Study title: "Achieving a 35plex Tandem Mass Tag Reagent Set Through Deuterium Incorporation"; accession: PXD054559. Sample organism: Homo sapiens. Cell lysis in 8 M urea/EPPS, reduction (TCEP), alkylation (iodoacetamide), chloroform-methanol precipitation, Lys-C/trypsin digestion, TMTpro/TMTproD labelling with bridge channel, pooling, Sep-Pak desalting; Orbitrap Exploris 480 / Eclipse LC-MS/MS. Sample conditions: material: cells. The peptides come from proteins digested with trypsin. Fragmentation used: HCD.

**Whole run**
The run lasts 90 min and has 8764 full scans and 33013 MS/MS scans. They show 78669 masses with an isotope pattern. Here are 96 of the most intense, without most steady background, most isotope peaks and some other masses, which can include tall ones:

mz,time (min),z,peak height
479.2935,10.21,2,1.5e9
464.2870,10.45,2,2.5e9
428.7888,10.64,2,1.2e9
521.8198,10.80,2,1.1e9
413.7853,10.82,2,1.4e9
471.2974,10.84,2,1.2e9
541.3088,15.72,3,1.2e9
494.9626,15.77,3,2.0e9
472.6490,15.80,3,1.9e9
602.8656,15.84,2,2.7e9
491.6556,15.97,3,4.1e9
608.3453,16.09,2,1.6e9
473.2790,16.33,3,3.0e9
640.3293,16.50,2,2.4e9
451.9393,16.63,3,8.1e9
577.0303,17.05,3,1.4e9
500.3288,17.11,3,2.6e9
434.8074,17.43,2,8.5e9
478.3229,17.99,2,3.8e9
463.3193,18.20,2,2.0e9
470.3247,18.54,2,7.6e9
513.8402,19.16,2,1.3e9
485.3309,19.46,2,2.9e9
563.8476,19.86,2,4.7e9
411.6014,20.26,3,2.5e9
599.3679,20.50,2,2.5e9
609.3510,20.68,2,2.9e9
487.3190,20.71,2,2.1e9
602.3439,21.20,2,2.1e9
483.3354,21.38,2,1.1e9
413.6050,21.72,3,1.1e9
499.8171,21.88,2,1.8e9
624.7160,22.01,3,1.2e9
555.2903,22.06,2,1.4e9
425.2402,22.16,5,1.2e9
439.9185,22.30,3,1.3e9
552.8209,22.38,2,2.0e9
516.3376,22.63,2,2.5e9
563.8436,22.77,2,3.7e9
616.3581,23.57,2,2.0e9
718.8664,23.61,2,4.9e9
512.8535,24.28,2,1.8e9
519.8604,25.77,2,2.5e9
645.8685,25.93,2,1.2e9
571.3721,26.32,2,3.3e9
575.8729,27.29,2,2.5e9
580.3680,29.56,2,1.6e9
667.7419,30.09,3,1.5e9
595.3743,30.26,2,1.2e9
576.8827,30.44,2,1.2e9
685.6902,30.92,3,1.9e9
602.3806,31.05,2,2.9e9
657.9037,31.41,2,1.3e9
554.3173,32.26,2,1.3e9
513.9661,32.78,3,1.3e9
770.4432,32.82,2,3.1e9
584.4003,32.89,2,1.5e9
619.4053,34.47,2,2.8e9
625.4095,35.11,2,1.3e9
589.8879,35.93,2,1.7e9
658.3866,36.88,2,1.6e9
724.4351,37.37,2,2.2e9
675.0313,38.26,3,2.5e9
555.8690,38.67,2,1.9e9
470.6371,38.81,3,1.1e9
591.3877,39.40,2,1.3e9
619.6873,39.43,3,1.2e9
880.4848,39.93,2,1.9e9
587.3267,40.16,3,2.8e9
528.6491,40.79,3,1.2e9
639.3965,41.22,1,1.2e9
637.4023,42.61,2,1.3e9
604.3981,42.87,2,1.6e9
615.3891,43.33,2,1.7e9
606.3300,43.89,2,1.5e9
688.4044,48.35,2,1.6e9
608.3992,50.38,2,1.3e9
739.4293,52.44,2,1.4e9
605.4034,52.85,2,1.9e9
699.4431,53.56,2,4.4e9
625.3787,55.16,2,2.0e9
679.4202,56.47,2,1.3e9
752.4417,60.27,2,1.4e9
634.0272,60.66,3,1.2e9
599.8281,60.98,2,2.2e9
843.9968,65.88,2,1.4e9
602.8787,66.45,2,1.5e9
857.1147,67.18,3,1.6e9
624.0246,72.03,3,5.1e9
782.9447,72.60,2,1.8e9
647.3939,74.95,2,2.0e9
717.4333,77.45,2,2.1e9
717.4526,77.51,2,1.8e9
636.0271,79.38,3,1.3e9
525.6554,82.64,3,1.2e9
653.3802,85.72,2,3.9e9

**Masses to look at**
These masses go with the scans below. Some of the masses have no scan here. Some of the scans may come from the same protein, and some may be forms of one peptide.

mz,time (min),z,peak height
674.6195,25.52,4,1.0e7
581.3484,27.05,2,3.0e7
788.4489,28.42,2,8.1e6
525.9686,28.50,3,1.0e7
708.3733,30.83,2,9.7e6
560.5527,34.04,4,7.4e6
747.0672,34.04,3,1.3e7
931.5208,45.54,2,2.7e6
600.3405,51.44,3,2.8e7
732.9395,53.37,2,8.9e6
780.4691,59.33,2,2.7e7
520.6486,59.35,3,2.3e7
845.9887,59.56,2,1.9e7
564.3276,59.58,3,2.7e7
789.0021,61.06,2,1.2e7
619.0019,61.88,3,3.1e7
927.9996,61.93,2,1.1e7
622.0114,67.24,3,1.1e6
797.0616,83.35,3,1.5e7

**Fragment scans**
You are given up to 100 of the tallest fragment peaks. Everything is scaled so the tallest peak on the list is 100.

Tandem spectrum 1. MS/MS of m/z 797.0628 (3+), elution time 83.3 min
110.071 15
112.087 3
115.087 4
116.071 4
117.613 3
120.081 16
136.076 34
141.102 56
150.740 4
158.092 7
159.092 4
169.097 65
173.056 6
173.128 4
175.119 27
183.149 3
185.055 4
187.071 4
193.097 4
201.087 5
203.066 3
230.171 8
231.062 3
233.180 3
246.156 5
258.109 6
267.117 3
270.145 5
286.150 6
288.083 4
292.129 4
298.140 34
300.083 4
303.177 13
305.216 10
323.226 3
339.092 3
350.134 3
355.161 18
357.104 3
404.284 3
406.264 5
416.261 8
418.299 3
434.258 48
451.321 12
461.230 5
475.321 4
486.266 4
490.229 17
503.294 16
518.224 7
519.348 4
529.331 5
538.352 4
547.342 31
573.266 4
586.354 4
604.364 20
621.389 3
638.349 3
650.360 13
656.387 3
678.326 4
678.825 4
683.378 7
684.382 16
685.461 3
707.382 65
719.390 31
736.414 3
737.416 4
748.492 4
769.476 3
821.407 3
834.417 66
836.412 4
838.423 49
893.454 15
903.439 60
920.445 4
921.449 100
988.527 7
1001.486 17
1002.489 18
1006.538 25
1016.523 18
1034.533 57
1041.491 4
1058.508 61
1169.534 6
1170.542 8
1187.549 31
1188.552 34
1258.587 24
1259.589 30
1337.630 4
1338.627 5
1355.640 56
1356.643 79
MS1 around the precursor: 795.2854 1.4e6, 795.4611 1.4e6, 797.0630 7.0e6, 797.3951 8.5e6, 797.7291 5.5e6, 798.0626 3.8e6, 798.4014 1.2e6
Likeliest peptide: [TMTpro]-ELGDDSLPAEGYMGFSLGAR
Reliability: confident, 99%
Source protein: Ankyrin-3 (ANK3, Q12955)
Fragment ions: 175.12 [y1]; 246.16 [y2]; 303.18 [y3]; 416.26 [y4]; 503.29 [y5]; 650.36 [y6]; 707.38 [y7]; 838.42 [y8]; 1001.49 [y9]; 1058.51 [y10]; 1187.55 [y11]; 1258.59 [y12]; 1355.64 [y13]; 678.33 [y13++]; 434.26 [b1]; 547.34 [b2]; 604.36 [b3]; 719.39 [b4]; 834.42 [b5]; 921.45 [b6]; 1034.53 [b7]; 158.09 [y1-NH3]; 286.15 [y3-NH3]; 486.27 [y5-NH3]; 1041.49 [y10-NH3]; 1169.53 [y11-H2O]; 1337.63 [y13-H2O]; 529.33 [b2-H2O]; 586.35 [b3-H2O]; 903.44 [b6-H2O]; 1016.52 [b7-H2O]; 406.26 [a1]; 519.35 [a2]; 893.45 [a6]; 1006.54 [a7]; 141.10 [PA-CO internal]; 169.10 [PA internal]; 173.06 [GD internal]; 185.06 [DS-H2O internal]; 187.07 [EG internal]; 201.09 [AE internal]; 203.07 [DS internal]; 231.06 [DD internal]; 258.11 [AEG internal]; 288.08 [GDD internal]; 292.13 [GFS internal]; 298.14 [PAE internal]; 350.13 [EGY internal]; 355.16 [PAEG internal]; 518.22 [PAEGY internal]; 112.09 [immonium R-NH3]; 120.08 [immonium F]; 136.08 [immonium Y]; 305.22 [whole tag]; 678.83 [y13++ isotope]; 1002.49 [y9 isotope]; 1170.54 [y11-H2O isotope]; 1188.55 [y11 isotope]; 1259.59 [y12 isotope]; 1338.63 [y13-H2O isotope]; 1356.64 [y13 isotope]

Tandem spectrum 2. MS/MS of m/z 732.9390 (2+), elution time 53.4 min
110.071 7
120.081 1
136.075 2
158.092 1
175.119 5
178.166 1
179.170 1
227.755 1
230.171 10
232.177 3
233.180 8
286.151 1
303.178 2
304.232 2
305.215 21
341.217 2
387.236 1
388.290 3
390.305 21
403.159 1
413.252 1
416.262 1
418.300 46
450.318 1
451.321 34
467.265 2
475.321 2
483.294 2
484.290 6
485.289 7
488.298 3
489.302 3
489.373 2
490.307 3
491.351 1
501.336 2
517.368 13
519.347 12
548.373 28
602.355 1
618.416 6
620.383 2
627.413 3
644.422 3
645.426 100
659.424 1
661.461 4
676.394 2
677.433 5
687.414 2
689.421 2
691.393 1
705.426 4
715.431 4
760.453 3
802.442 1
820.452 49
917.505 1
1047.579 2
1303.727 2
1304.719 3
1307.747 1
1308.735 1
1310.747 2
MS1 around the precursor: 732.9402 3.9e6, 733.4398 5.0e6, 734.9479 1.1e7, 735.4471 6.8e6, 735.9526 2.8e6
Likeliest peptide: [TMTpro]-ITWDPPK[TMTpro]
Reliability: possible, 50%
Other candidates: [TMTpro]-LTWDPPK[TMTpro], possible, 50%
The I/L forms fit the peaks equally well.
Source protein: Fibronectin type-III domain-containing protein 3A (FNDC3A, Q9Y2H6) (or a close relative)
Fragment ions for the first candidate: 451.32 [y1]; 548.37 [y2]; 645.43 [y3]; 760.45 [y4]; 1047.58 [y6]; 418.30 [b1]; 519.35 [b2]; 705.43 [b3]; 820.45 [b4]; 917.51 [b5]; 627.41 [y3-H2O]; 501.34 [b2-H2O]; 687.41 [b3-H2O]; 802.44 [b4-H2O]; 390.31 [a1]; 491.35 [a2]; 677.43 [a3]; 403.16 [TWD internal]; 305.22 [whole tag]

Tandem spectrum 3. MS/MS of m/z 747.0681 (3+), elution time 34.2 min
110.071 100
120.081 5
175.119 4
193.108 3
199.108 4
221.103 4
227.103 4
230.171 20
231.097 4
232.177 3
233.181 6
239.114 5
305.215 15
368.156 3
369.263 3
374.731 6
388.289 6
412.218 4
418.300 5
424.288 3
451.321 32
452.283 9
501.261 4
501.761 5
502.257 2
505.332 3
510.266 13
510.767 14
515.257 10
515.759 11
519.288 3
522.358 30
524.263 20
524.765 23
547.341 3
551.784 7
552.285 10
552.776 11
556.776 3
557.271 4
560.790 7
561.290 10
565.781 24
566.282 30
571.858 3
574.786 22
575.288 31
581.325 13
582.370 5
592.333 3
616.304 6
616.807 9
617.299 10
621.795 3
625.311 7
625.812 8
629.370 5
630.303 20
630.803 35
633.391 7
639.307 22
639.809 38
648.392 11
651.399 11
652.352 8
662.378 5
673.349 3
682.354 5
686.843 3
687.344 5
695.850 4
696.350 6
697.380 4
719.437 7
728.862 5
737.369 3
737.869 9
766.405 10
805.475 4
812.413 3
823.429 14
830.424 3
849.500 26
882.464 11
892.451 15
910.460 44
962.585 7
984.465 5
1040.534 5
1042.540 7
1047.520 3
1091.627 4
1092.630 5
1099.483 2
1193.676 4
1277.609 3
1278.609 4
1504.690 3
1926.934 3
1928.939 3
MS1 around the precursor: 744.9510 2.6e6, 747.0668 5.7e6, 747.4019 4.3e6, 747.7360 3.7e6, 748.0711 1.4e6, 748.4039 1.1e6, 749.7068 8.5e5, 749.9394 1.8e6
Likeliest peptide: [TMTpro]-FEANGSHTEITPEAK[TMTpro]
Reliability: confident, 99%
Source protein: Ankyrin-3 (ANK3, Q12955)
Fragment ions: 451.32 [y1]; 522.36 [y2]; 651.40 [y3]; 374.73 [y4++]; 849.50 [y5]; 962.59 [y6]; 1091.63 [y7]; 452.28 [b1]; 581.33 [b2]; 766.41 [b4]; 823.43 [b5]; 910.46 [b6]; 1047.52 [b7]; 524.26 [b7++]; 574.79 [b8++]; 1277.61 [b9]; 639.31 [b9++]; 695.85 [b10++]; 505.33 [y2-NH3]; 633.39 [y3-H2O]; 892.45 [b6-H2O]; 515.26 [b7-H2O++]; 565.78 [b8-H2O++]; 630.30 [b9-H2O++]; 686.84 [b10-H2O++]; 737.37 [b11-H2O++]; 424.29 [a1]; 882.46 [a6]; 199.11 [TP internal]; 221.10 [HT-H2O internal]; 227.10 [PE internal]; 231.10 [TE internal]; 239.11 [HT internal]; 368.16 [HTE internal]; 110.07 [immonium H]; 120.08 [immonium F]; 305.22 [whole tag]; 515.76 [b7-H2O++ isotope]; 524.77 [b7++ isotope]; 566.28 [b8-H2O++ isotope]; 575.29 [b8++ isotope]; 696.35 [b10++ isotope]; 1092.63 [y7 isotope]

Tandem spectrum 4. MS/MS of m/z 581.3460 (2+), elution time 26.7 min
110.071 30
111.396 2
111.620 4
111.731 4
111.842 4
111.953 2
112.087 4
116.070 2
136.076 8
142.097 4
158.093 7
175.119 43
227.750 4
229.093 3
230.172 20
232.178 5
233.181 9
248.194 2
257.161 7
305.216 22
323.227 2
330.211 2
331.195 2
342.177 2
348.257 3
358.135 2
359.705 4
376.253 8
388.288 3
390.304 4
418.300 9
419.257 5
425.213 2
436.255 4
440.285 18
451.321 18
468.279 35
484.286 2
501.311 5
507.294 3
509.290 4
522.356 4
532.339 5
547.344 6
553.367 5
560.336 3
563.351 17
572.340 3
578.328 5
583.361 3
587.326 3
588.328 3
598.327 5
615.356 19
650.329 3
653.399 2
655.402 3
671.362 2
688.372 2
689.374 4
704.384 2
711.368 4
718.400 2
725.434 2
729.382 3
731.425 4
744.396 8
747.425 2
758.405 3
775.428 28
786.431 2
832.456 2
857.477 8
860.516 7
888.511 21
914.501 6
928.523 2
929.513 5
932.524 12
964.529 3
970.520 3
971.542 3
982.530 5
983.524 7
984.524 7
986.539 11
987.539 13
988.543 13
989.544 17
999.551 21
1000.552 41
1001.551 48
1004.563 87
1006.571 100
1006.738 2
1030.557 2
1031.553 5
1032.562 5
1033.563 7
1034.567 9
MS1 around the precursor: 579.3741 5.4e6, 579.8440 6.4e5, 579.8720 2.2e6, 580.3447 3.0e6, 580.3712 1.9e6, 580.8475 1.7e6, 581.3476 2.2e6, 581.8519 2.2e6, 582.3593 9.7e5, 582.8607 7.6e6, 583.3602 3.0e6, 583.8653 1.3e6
Likeliest peptide: [TMTpro]-LENGGLVR
Reliability: probable, 90%
Source protein: ORC ubiquitin ligase 1 (OBI1, Q5W0B1)
Fragment ions: 175.12 [y1]; 501.31 [y5]; 615.36 [y6]; 744.40 [y7]; 418.30 [b1]; 547.34 [b2]; 718.40 [b4]; 775.43 [b5]; 888.51 [b6]; 158.09 [y1-NH3]; 257.16 [y2-NH3]; 484.29 [y5-NH3]; 598.33 [y6-NH3]; 758.41 [b5-NH3]; 390.30 [a1]; 860.52 [a6]; 572.34 [precursor-H2O++]; 112.09 [immonium R-NH3]; 305.22 [whole tag]

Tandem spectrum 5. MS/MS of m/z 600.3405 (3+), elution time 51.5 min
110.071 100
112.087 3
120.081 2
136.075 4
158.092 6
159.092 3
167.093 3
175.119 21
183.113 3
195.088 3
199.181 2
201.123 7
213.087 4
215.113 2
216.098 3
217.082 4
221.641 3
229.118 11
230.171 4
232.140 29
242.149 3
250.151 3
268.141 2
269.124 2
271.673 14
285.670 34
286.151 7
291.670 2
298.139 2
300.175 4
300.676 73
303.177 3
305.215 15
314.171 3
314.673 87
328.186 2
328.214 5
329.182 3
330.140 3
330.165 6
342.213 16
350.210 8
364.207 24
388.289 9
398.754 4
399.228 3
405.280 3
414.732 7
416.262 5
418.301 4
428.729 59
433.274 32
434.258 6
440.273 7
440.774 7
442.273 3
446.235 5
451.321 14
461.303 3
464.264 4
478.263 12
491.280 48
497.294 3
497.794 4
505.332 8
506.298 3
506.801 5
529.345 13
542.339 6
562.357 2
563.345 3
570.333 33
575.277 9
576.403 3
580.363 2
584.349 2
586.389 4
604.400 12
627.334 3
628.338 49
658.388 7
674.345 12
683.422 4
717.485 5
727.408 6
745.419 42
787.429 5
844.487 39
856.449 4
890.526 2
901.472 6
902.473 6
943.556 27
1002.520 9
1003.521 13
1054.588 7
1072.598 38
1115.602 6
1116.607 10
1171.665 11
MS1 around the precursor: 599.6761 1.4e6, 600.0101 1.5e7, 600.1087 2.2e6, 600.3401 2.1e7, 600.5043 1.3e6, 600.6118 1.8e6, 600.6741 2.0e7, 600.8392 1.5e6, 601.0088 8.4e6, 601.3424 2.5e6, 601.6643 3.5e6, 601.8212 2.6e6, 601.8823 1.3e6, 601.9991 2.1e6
Likeliest peptide: [TMTpro]-EGHVEVVSELLQR
Reliability: confident, 99%
Source protein: Ankyrin-3 (ANK3, Q12955)
Fragment ions: 175.12 [y1]; 303.18 [y2]; 416.26 [y3]; 529.35 [y4]; 658.39 [y5]; 745.42 [y6]; 844.49 [y7]; 943.56 [y8]; 1072.60 [y9]; 1171.67 [y10]; 434.26 [b1]; 491.28 [b2]; 628.34 [b3]; 314.67 [b3++]; 727.41 [b4]; 364.21 [b4++]; 856.45 [b5]; 428.73 [b5++]; 478.26 [b6++]; 1054.59 [b7]; 158.09 [y1-NH3]; 286.15 [y2-NH3]; 167.09 [GH-CO internal]; 195.09 [GH internal]; 201.12 [VE-CO internal]; 217.08 [SE internal]; 229.12 [VE internal]; 242.15 [LQ internal]; 328.19 [VEV internal]; 330.17 [SEL internal]; 110.07 [immonium H]; 112.09 [immonium R-NH3]; 305.22 [whole tag]

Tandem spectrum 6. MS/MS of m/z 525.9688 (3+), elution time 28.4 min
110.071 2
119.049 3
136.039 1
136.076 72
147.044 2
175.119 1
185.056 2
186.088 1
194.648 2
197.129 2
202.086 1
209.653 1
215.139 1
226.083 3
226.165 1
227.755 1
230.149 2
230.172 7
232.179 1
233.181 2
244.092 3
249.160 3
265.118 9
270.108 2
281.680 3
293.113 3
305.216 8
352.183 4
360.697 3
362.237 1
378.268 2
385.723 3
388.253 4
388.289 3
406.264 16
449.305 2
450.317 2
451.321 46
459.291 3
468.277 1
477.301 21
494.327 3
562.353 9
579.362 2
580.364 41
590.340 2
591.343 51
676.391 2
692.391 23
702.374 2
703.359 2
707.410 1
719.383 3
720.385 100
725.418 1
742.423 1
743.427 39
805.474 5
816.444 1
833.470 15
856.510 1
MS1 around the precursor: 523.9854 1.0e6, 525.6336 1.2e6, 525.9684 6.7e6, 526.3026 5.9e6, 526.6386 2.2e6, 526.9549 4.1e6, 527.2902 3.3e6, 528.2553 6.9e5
Likeliest peptide: [TMTpro]-TANEIYEK[TMTpro]
Reliability: confident, 99%
Source protein: ORC ubiquitin ligase 1 (OBI1, Q5W0B1)
Fragment ions: 451.32 [y1]; 226.17 [y1++]; 580.36 [y2]; 743.43 [y3]; 856.51 [y4]; 406.26 [b1]; 477.30 [b2]; 591.34 [b3]; 720.39 [b4]; 833.47 [b5]; 562.35 [y2-H2O]; 281.68 [y2-H2O++]; 725.42 [y3-H2O]; 459.29 [b2-H2O]; 702.37 [b4-H2O]; 703.36 [b4-NH3]; 816.44 [b5-NH3]; 378.27 [a1]; 449.31 [a2]; 692.39 [a4]; 805.47 [a5]; 186.09 [AN internal]; 226.08 [NE-H2O internal]; 244.09 [NE internal]; 265.12 [YE-CO internal]; 293.11 [YE internal]; 136.08 [immonium Y]; 305.22 [whole tag]

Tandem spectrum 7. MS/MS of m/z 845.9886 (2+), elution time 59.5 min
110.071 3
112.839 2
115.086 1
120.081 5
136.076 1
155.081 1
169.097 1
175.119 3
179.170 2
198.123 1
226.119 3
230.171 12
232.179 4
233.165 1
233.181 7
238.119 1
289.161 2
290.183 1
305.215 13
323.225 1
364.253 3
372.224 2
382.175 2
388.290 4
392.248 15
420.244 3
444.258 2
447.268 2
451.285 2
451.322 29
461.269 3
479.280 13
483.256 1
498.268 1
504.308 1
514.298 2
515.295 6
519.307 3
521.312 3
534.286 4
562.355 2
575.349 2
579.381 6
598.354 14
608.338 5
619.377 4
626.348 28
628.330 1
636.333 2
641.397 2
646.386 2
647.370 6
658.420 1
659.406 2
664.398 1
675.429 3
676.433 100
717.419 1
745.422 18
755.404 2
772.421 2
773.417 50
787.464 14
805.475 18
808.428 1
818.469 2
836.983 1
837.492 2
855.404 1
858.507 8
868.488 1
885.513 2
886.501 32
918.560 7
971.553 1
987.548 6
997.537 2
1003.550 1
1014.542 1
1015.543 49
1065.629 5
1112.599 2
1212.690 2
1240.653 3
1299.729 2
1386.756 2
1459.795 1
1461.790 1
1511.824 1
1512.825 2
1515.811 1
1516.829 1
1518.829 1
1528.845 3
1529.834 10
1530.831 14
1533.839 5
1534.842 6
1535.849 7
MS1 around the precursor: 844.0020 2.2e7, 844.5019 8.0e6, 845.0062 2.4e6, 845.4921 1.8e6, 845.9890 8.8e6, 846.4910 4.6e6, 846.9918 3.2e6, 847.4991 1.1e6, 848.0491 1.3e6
Likeliest peptide: [TMTpro]-SSFFIEPQK[TMTpro]
Reliability: confident, 99%
Source protein: Chromosome alignment-maintaining phosphoprotein 1 (CHAMP1, Q96JM3)
Fragment ions: 451.32 [y1]; 579.38 [y2]; 676.43 [y3]; 805.48 [y4]; 918.56 [y5]; 1065.63 [y6]; 1212.69 [y7]; 1299.73 [y8]; 392.25 [b1]; 479.28 [b2]; 626.35 [b3]; 773.42 [b4]; 886.50 [b5]; 1015.54 [b6]; 1112.60 [b7]; 1240.65 [b8]; 562.36 [y2-NH3]; 658.42 [y3-H2O]; 659.41 [y3-NH3]; 787.46 [y4-H2O]; 461.27 [b2-H2O]; 608.34 [b3-H2O]; 755.40 [b4-H2O]; 868.49 [b5-H2O]; 997.54 [b6-H2O]; 364.25 [a1]; 451.29 [a2]; 598.35 [a3]; 745.42 [a4]; 858.51 [a5]; 987.55 [a6]; 836.98 [precursor-H2O++]; 198.12 [PQ-CO internal]; 226.12 [PQ internal]; 382.18 [SFF internal]; 120.08 [immonium F]; 305.22 [whole tag]; 837.49 [precursor-H2O++ isotope]

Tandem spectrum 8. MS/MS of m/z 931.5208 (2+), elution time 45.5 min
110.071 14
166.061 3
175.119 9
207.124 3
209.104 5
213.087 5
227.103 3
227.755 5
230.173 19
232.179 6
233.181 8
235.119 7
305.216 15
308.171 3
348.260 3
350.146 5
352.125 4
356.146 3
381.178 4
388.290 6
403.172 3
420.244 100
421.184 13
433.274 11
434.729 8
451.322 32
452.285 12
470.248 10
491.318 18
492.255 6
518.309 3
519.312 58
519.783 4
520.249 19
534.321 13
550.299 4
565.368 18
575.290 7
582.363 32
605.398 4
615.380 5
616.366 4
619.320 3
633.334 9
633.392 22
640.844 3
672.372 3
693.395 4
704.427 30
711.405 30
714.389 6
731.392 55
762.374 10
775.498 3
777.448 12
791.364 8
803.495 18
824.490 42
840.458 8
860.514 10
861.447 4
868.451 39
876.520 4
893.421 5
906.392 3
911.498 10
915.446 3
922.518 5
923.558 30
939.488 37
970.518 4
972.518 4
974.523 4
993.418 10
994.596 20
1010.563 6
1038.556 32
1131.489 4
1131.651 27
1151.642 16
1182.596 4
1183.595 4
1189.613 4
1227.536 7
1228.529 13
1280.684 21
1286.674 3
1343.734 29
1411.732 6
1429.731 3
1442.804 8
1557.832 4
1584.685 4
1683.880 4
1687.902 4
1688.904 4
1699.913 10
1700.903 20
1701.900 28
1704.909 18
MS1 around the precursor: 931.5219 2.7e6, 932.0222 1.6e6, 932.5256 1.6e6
Likeliest peptide: [TMTpro]-DVPDHAVLEMK[TMTpro]
Reliability: confident, 99%
Source protein: Heterogeneous nuclear ribonucleoprotein U-like protein 1 (HNRNPUL1, Q9BUJ2)
Fragment ions: 451.32 [y1]; 582.36 [y2]; 711.41 [y3]; 824.49 [y4]; 923.56 [y5]; 994.60 [y6]; 1131.65 [y7]; 1343.73 [y9]; 672.37 [y9++]; 1442.80 [y10]; 420.24 [b1]; 519.31 [b2]; 616.37 [b3]; 731.39 [b4]; 868.45 [b5]; 434.73 [b5++]; 939.49 [b6]; 470.25 [b6++]; 1038.56 [b7]; 519.78 [b7++]; 1151.64 [b8]; 1280.68 [b9]; 640.84 [b9++]; 1411.73 [b10]; 693.40 [y3-H2O]; 491.32 [a2]; 840.46 [a5]; 911.50 [a6]; 1010.56 [a7]; 922.52 [precursor-H2O++]; 209.10 [HA internal]; 213.09 [PD internal]; 308.17 [HAV internal]; 350.15 [PDH internal]; 421.18 [PDHA internal]; 520.25 [PDHAV internal]; 633.33 [PDHAVL internal]; 110.07 [immonium H]; 305.22 [whole tag]

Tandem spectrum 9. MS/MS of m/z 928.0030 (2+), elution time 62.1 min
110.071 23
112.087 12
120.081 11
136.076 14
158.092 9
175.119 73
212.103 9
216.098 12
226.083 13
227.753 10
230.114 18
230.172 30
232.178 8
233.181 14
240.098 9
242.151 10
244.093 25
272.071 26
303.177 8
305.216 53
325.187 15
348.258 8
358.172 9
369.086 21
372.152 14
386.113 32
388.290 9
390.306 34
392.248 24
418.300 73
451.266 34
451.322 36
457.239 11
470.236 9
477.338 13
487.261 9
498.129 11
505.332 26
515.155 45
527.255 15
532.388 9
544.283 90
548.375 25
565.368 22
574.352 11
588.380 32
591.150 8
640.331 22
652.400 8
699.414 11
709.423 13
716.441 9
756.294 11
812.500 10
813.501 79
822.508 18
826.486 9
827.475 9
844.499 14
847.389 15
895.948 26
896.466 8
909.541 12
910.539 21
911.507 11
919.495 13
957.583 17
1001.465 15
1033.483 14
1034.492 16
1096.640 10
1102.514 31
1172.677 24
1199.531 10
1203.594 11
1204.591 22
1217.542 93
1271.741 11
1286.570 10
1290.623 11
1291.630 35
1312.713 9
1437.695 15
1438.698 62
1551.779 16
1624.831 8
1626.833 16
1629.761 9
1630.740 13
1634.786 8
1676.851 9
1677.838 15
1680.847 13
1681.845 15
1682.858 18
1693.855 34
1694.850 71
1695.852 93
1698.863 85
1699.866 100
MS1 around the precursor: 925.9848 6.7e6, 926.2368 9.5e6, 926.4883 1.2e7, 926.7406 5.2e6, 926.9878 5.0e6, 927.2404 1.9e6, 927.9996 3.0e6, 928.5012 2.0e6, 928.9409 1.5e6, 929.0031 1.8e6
Likeliest peptide: [TMTpro]-LFSGLSVSSEGPSQR
Reliability: confident, 99%
Source protein: Disks large-associated protein 5 (DLGAP5, Q15398)
Fragment ions: 175.12 [y1]; 303.18 [y2]; 487.26 [y4]; 544.28 [y5]; 847.39 [y8]; 1033.48 [y10]; 1203.59 [y12]; 1290.62 [y13]; 1437.70 [y14]; 418.30 [b1]; 565.37 [b2]; 652.40 [b3]; 709.42 [b4]; 822.51 [b5]; 909.54 [b6]; 1680.85 [b14]; 158.09 [y1-NH3]; 470.24 [y4-NH3]; 527.26 [y5-NH3]; 390.31 [a1]; 919.50 [precursor-NH3++]; 112.09 [immonium R-NH3]; 120.08 [immonium F]; 305.22 [whole tag]; 1034.49 [y10 isotope]; 1681.85 [b14 isotope]; 1682.86 [b14 2nd isotope]

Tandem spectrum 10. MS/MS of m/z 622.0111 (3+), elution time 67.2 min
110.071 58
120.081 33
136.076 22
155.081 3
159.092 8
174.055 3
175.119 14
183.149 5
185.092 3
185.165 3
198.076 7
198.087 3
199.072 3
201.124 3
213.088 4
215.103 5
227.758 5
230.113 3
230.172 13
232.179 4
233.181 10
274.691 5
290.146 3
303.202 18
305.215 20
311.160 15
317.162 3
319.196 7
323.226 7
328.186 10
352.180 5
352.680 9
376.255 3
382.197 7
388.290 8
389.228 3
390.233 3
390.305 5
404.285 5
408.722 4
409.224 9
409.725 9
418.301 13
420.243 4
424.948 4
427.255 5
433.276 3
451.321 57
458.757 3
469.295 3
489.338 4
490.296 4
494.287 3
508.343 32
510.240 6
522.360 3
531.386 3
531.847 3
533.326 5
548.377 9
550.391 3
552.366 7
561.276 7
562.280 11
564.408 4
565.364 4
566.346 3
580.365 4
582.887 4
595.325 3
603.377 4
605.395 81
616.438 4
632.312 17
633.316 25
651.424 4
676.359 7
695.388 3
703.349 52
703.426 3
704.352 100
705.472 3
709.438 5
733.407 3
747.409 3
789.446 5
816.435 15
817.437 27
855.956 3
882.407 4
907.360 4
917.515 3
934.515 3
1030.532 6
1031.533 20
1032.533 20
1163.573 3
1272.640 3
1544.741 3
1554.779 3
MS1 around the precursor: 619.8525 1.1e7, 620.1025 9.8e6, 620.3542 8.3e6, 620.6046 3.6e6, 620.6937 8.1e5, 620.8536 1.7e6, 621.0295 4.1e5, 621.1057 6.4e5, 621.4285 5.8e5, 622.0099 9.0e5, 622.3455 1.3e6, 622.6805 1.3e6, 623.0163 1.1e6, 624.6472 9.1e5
Likeliest peptide: no reliable match

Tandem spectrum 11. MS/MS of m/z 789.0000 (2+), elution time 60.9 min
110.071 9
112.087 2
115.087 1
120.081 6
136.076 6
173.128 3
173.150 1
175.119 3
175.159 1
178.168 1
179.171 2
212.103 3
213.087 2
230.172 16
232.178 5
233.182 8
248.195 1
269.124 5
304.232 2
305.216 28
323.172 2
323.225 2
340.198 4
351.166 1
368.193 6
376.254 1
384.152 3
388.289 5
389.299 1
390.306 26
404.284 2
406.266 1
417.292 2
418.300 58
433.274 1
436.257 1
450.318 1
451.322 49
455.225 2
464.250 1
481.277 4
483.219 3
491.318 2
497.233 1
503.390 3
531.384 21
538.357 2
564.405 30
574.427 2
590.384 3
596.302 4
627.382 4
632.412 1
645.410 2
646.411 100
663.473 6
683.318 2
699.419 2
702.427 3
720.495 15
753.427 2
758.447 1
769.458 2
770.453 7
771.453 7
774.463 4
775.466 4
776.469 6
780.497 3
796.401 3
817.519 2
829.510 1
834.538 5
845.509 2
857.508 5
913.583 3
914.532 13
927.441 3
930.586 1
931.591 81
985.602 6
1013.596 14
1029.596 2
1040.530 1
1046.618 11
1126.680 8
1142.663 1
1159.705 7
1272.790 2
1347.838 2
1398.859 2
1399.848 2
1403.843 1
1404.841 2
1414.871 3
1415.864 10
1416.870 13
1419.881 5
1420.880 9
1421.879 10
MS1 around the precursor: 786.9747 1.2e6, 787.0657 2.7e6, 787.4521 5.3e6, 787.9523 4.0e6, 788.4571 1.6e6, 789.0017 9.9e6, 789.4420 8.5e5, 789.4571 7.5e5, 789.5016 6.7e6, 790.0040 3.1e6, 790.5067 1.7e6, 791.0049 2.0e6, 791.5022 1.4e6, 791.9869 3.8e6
Likeliest peptide: [TMTpro]-IIDPNGVIK[TMTpro]
Reliability: confident, 99%
Source protein: Thioredoxin-dependent peroxide reductase, mitochondrial (PRDX3, P30048)
Fragment ions: 451.32 [y1]; 564.41 [y2]; 663.47 [y3]; 720.50 [y4]; 834.54 [y5]; 931.59 [y6]; 1046.62 [y7]; 1159.71 [y8]; 418.30 [b1]; 531.38 [b2]; 646.41 [b3]; 857.51 [b5]; 914.53 [b6]; 1013.60 [b7]; 1126.68 [b8]; 817.52 [y5-NH3]; 1029.60 [y7-NH3]; 390.31 [a1]; 503.39 [a2]; 829.51 [a5]; 985.60 [a7]; 212.10 [PN internal]; 213.09 [DP internal]; 269.12 [PNG internal]; 368.19 [PNGV internal]; 384.15 [DPNG internal]; 481.28 [PNGVI internal]; 305.22 [whole tag]

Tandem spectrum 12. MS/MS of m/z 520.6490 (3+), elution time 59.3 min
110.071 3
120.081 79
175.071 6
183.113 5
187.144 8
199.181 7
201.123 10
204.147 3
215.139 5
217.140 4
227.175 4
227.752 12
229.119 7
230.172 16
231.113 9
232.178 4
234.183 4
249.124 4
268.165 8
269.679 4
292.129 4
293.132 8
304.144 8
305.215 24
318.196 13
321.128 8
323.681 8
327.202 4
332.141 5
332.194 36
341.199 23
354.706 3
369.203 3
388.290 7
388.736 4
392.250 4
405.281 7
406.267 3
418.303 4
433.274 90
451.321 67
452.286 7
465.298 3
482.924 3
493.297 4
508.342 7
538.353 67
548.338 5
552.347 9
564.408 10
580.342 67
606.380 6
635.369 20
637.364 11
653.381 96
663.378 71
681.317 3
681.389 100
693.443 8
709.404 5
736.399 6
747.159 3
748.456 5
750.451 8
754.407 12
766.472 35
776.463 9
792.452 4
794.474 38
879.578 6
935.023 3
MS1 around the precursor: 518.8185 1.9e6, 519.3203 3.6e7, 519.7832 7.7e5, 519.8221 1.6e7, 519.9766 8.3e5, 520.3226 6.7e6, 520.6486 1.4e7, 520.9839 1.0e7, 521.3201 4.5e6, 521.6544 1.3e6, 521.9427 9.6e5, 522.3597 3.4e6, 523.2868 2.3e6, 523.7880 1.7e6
Likeliest peptide: [TMTpro]-QFTILDSK[TMTpro]
Reliability: confident, 99%
Source protein: Cyclic GMP-AMP phosphodiesterase SMPDL3A (SMPDL3A, Q92484)
Fragment ions: 451.32 [y1]; 538.35 [y2]; 269.68 [y2++]; 653.38 [y3]; 766.47 [y4]; 433.27 [b1]; 580.34 [b2]; 681.39 [b3]; 794.47 [b4]; 635.37 [y3-H2O]; 748.46 [y4-H2O]; 663.38 [b3-H2O]; 776.46 [b4-H2O]; 405.28 [a1]; 552.35 [a2]; 187.14 [TI-CO internal]; 199.18 [IL-CO internal]; 201.12 [LD-CO internal]; 215.14 [TI internal]; 227.18 [IL internal]; 229.12 [LD internal]; 231.11 [FT-H2O internal]; 249.12 [FT internal]; 120.08 [immonium F]; 305.22 [whole tag]

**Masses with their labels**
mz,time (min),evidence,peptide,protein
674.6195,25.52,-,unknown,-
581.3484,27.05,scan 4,[TMTpro]-LENGGLVR,OBI1
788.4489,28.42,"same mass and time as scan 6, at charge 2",[TMTpro]-TANEIYEK[TMTpro],OBI1
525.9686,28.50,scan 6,[TMTpro]-TANEIYEK[TMTpro],OBI1
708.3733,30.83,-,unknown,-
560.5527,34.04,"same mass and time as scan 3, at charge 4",[TMTpro]-FEANGSHTEITPEAK[TMTpro],ANK3
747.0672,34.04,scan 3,[TMTpro]-FEANGSHTEITPEAK[TMTpro],ANK3
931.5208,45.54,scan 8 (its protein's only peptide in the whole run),[TMTpro]-DVPDHAVLEMK[TMTpro],HNRNPUL1 (rests on one peptide)
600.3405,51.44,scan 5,[TMTpro]-EGHVEVVSELLQR,ANK3
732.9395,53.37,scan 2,[TMTpro]-ITWDPPK[TMTpro] (I or L uncertain),FNDC3A (or a close relative)
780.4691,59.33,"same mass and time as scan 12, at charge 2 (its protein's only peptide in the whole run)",[TMTpro]-QFTILDSK[TMTpro],SMPDL3A (rests on one peptide)
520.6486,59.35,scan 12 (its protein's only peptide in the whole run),[TMTpro]-QFTILDSK[TMTpro],SMPDL3A (rests on one peptide)
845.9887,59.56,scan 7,[TMTpro]-SSFFIEPQK[TMTpro],CHAMP1
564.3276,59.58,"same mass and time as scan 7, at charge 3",[TMTpro]-SSFFIEPQK[TMTpro],CHAMP1
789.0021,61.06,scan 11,[TMTpro]-IIDPNGVIK[TMTpro],PRDX3
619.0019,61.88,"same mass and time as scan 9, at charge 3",[TMTpro]-LFSGLSVSSEGPSQR,DLGAP5
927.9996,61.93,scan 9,[TMTpro]-LFSGLSVSSEGPSQR,DLGAP5
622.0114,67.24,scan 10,unknown,-
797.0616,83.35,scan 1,[TMTpro]-ELGDDSLPAEGYMGFSLGAR,ANK3

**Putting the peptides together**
- Scans 1, 3 and 5: 3 peptides of Ankyrin-3 (ANK3, Q12955). These scans cover residues 84-96, 891-910 and 4248-4262 of its 4377 residues.
- Scans 4 and 6: 2 peptides of ORC ubiquitin ligase 1 (OBI1, Q5W0B1). These scans cover residues 166-173 and 190-197 of its 726 residues.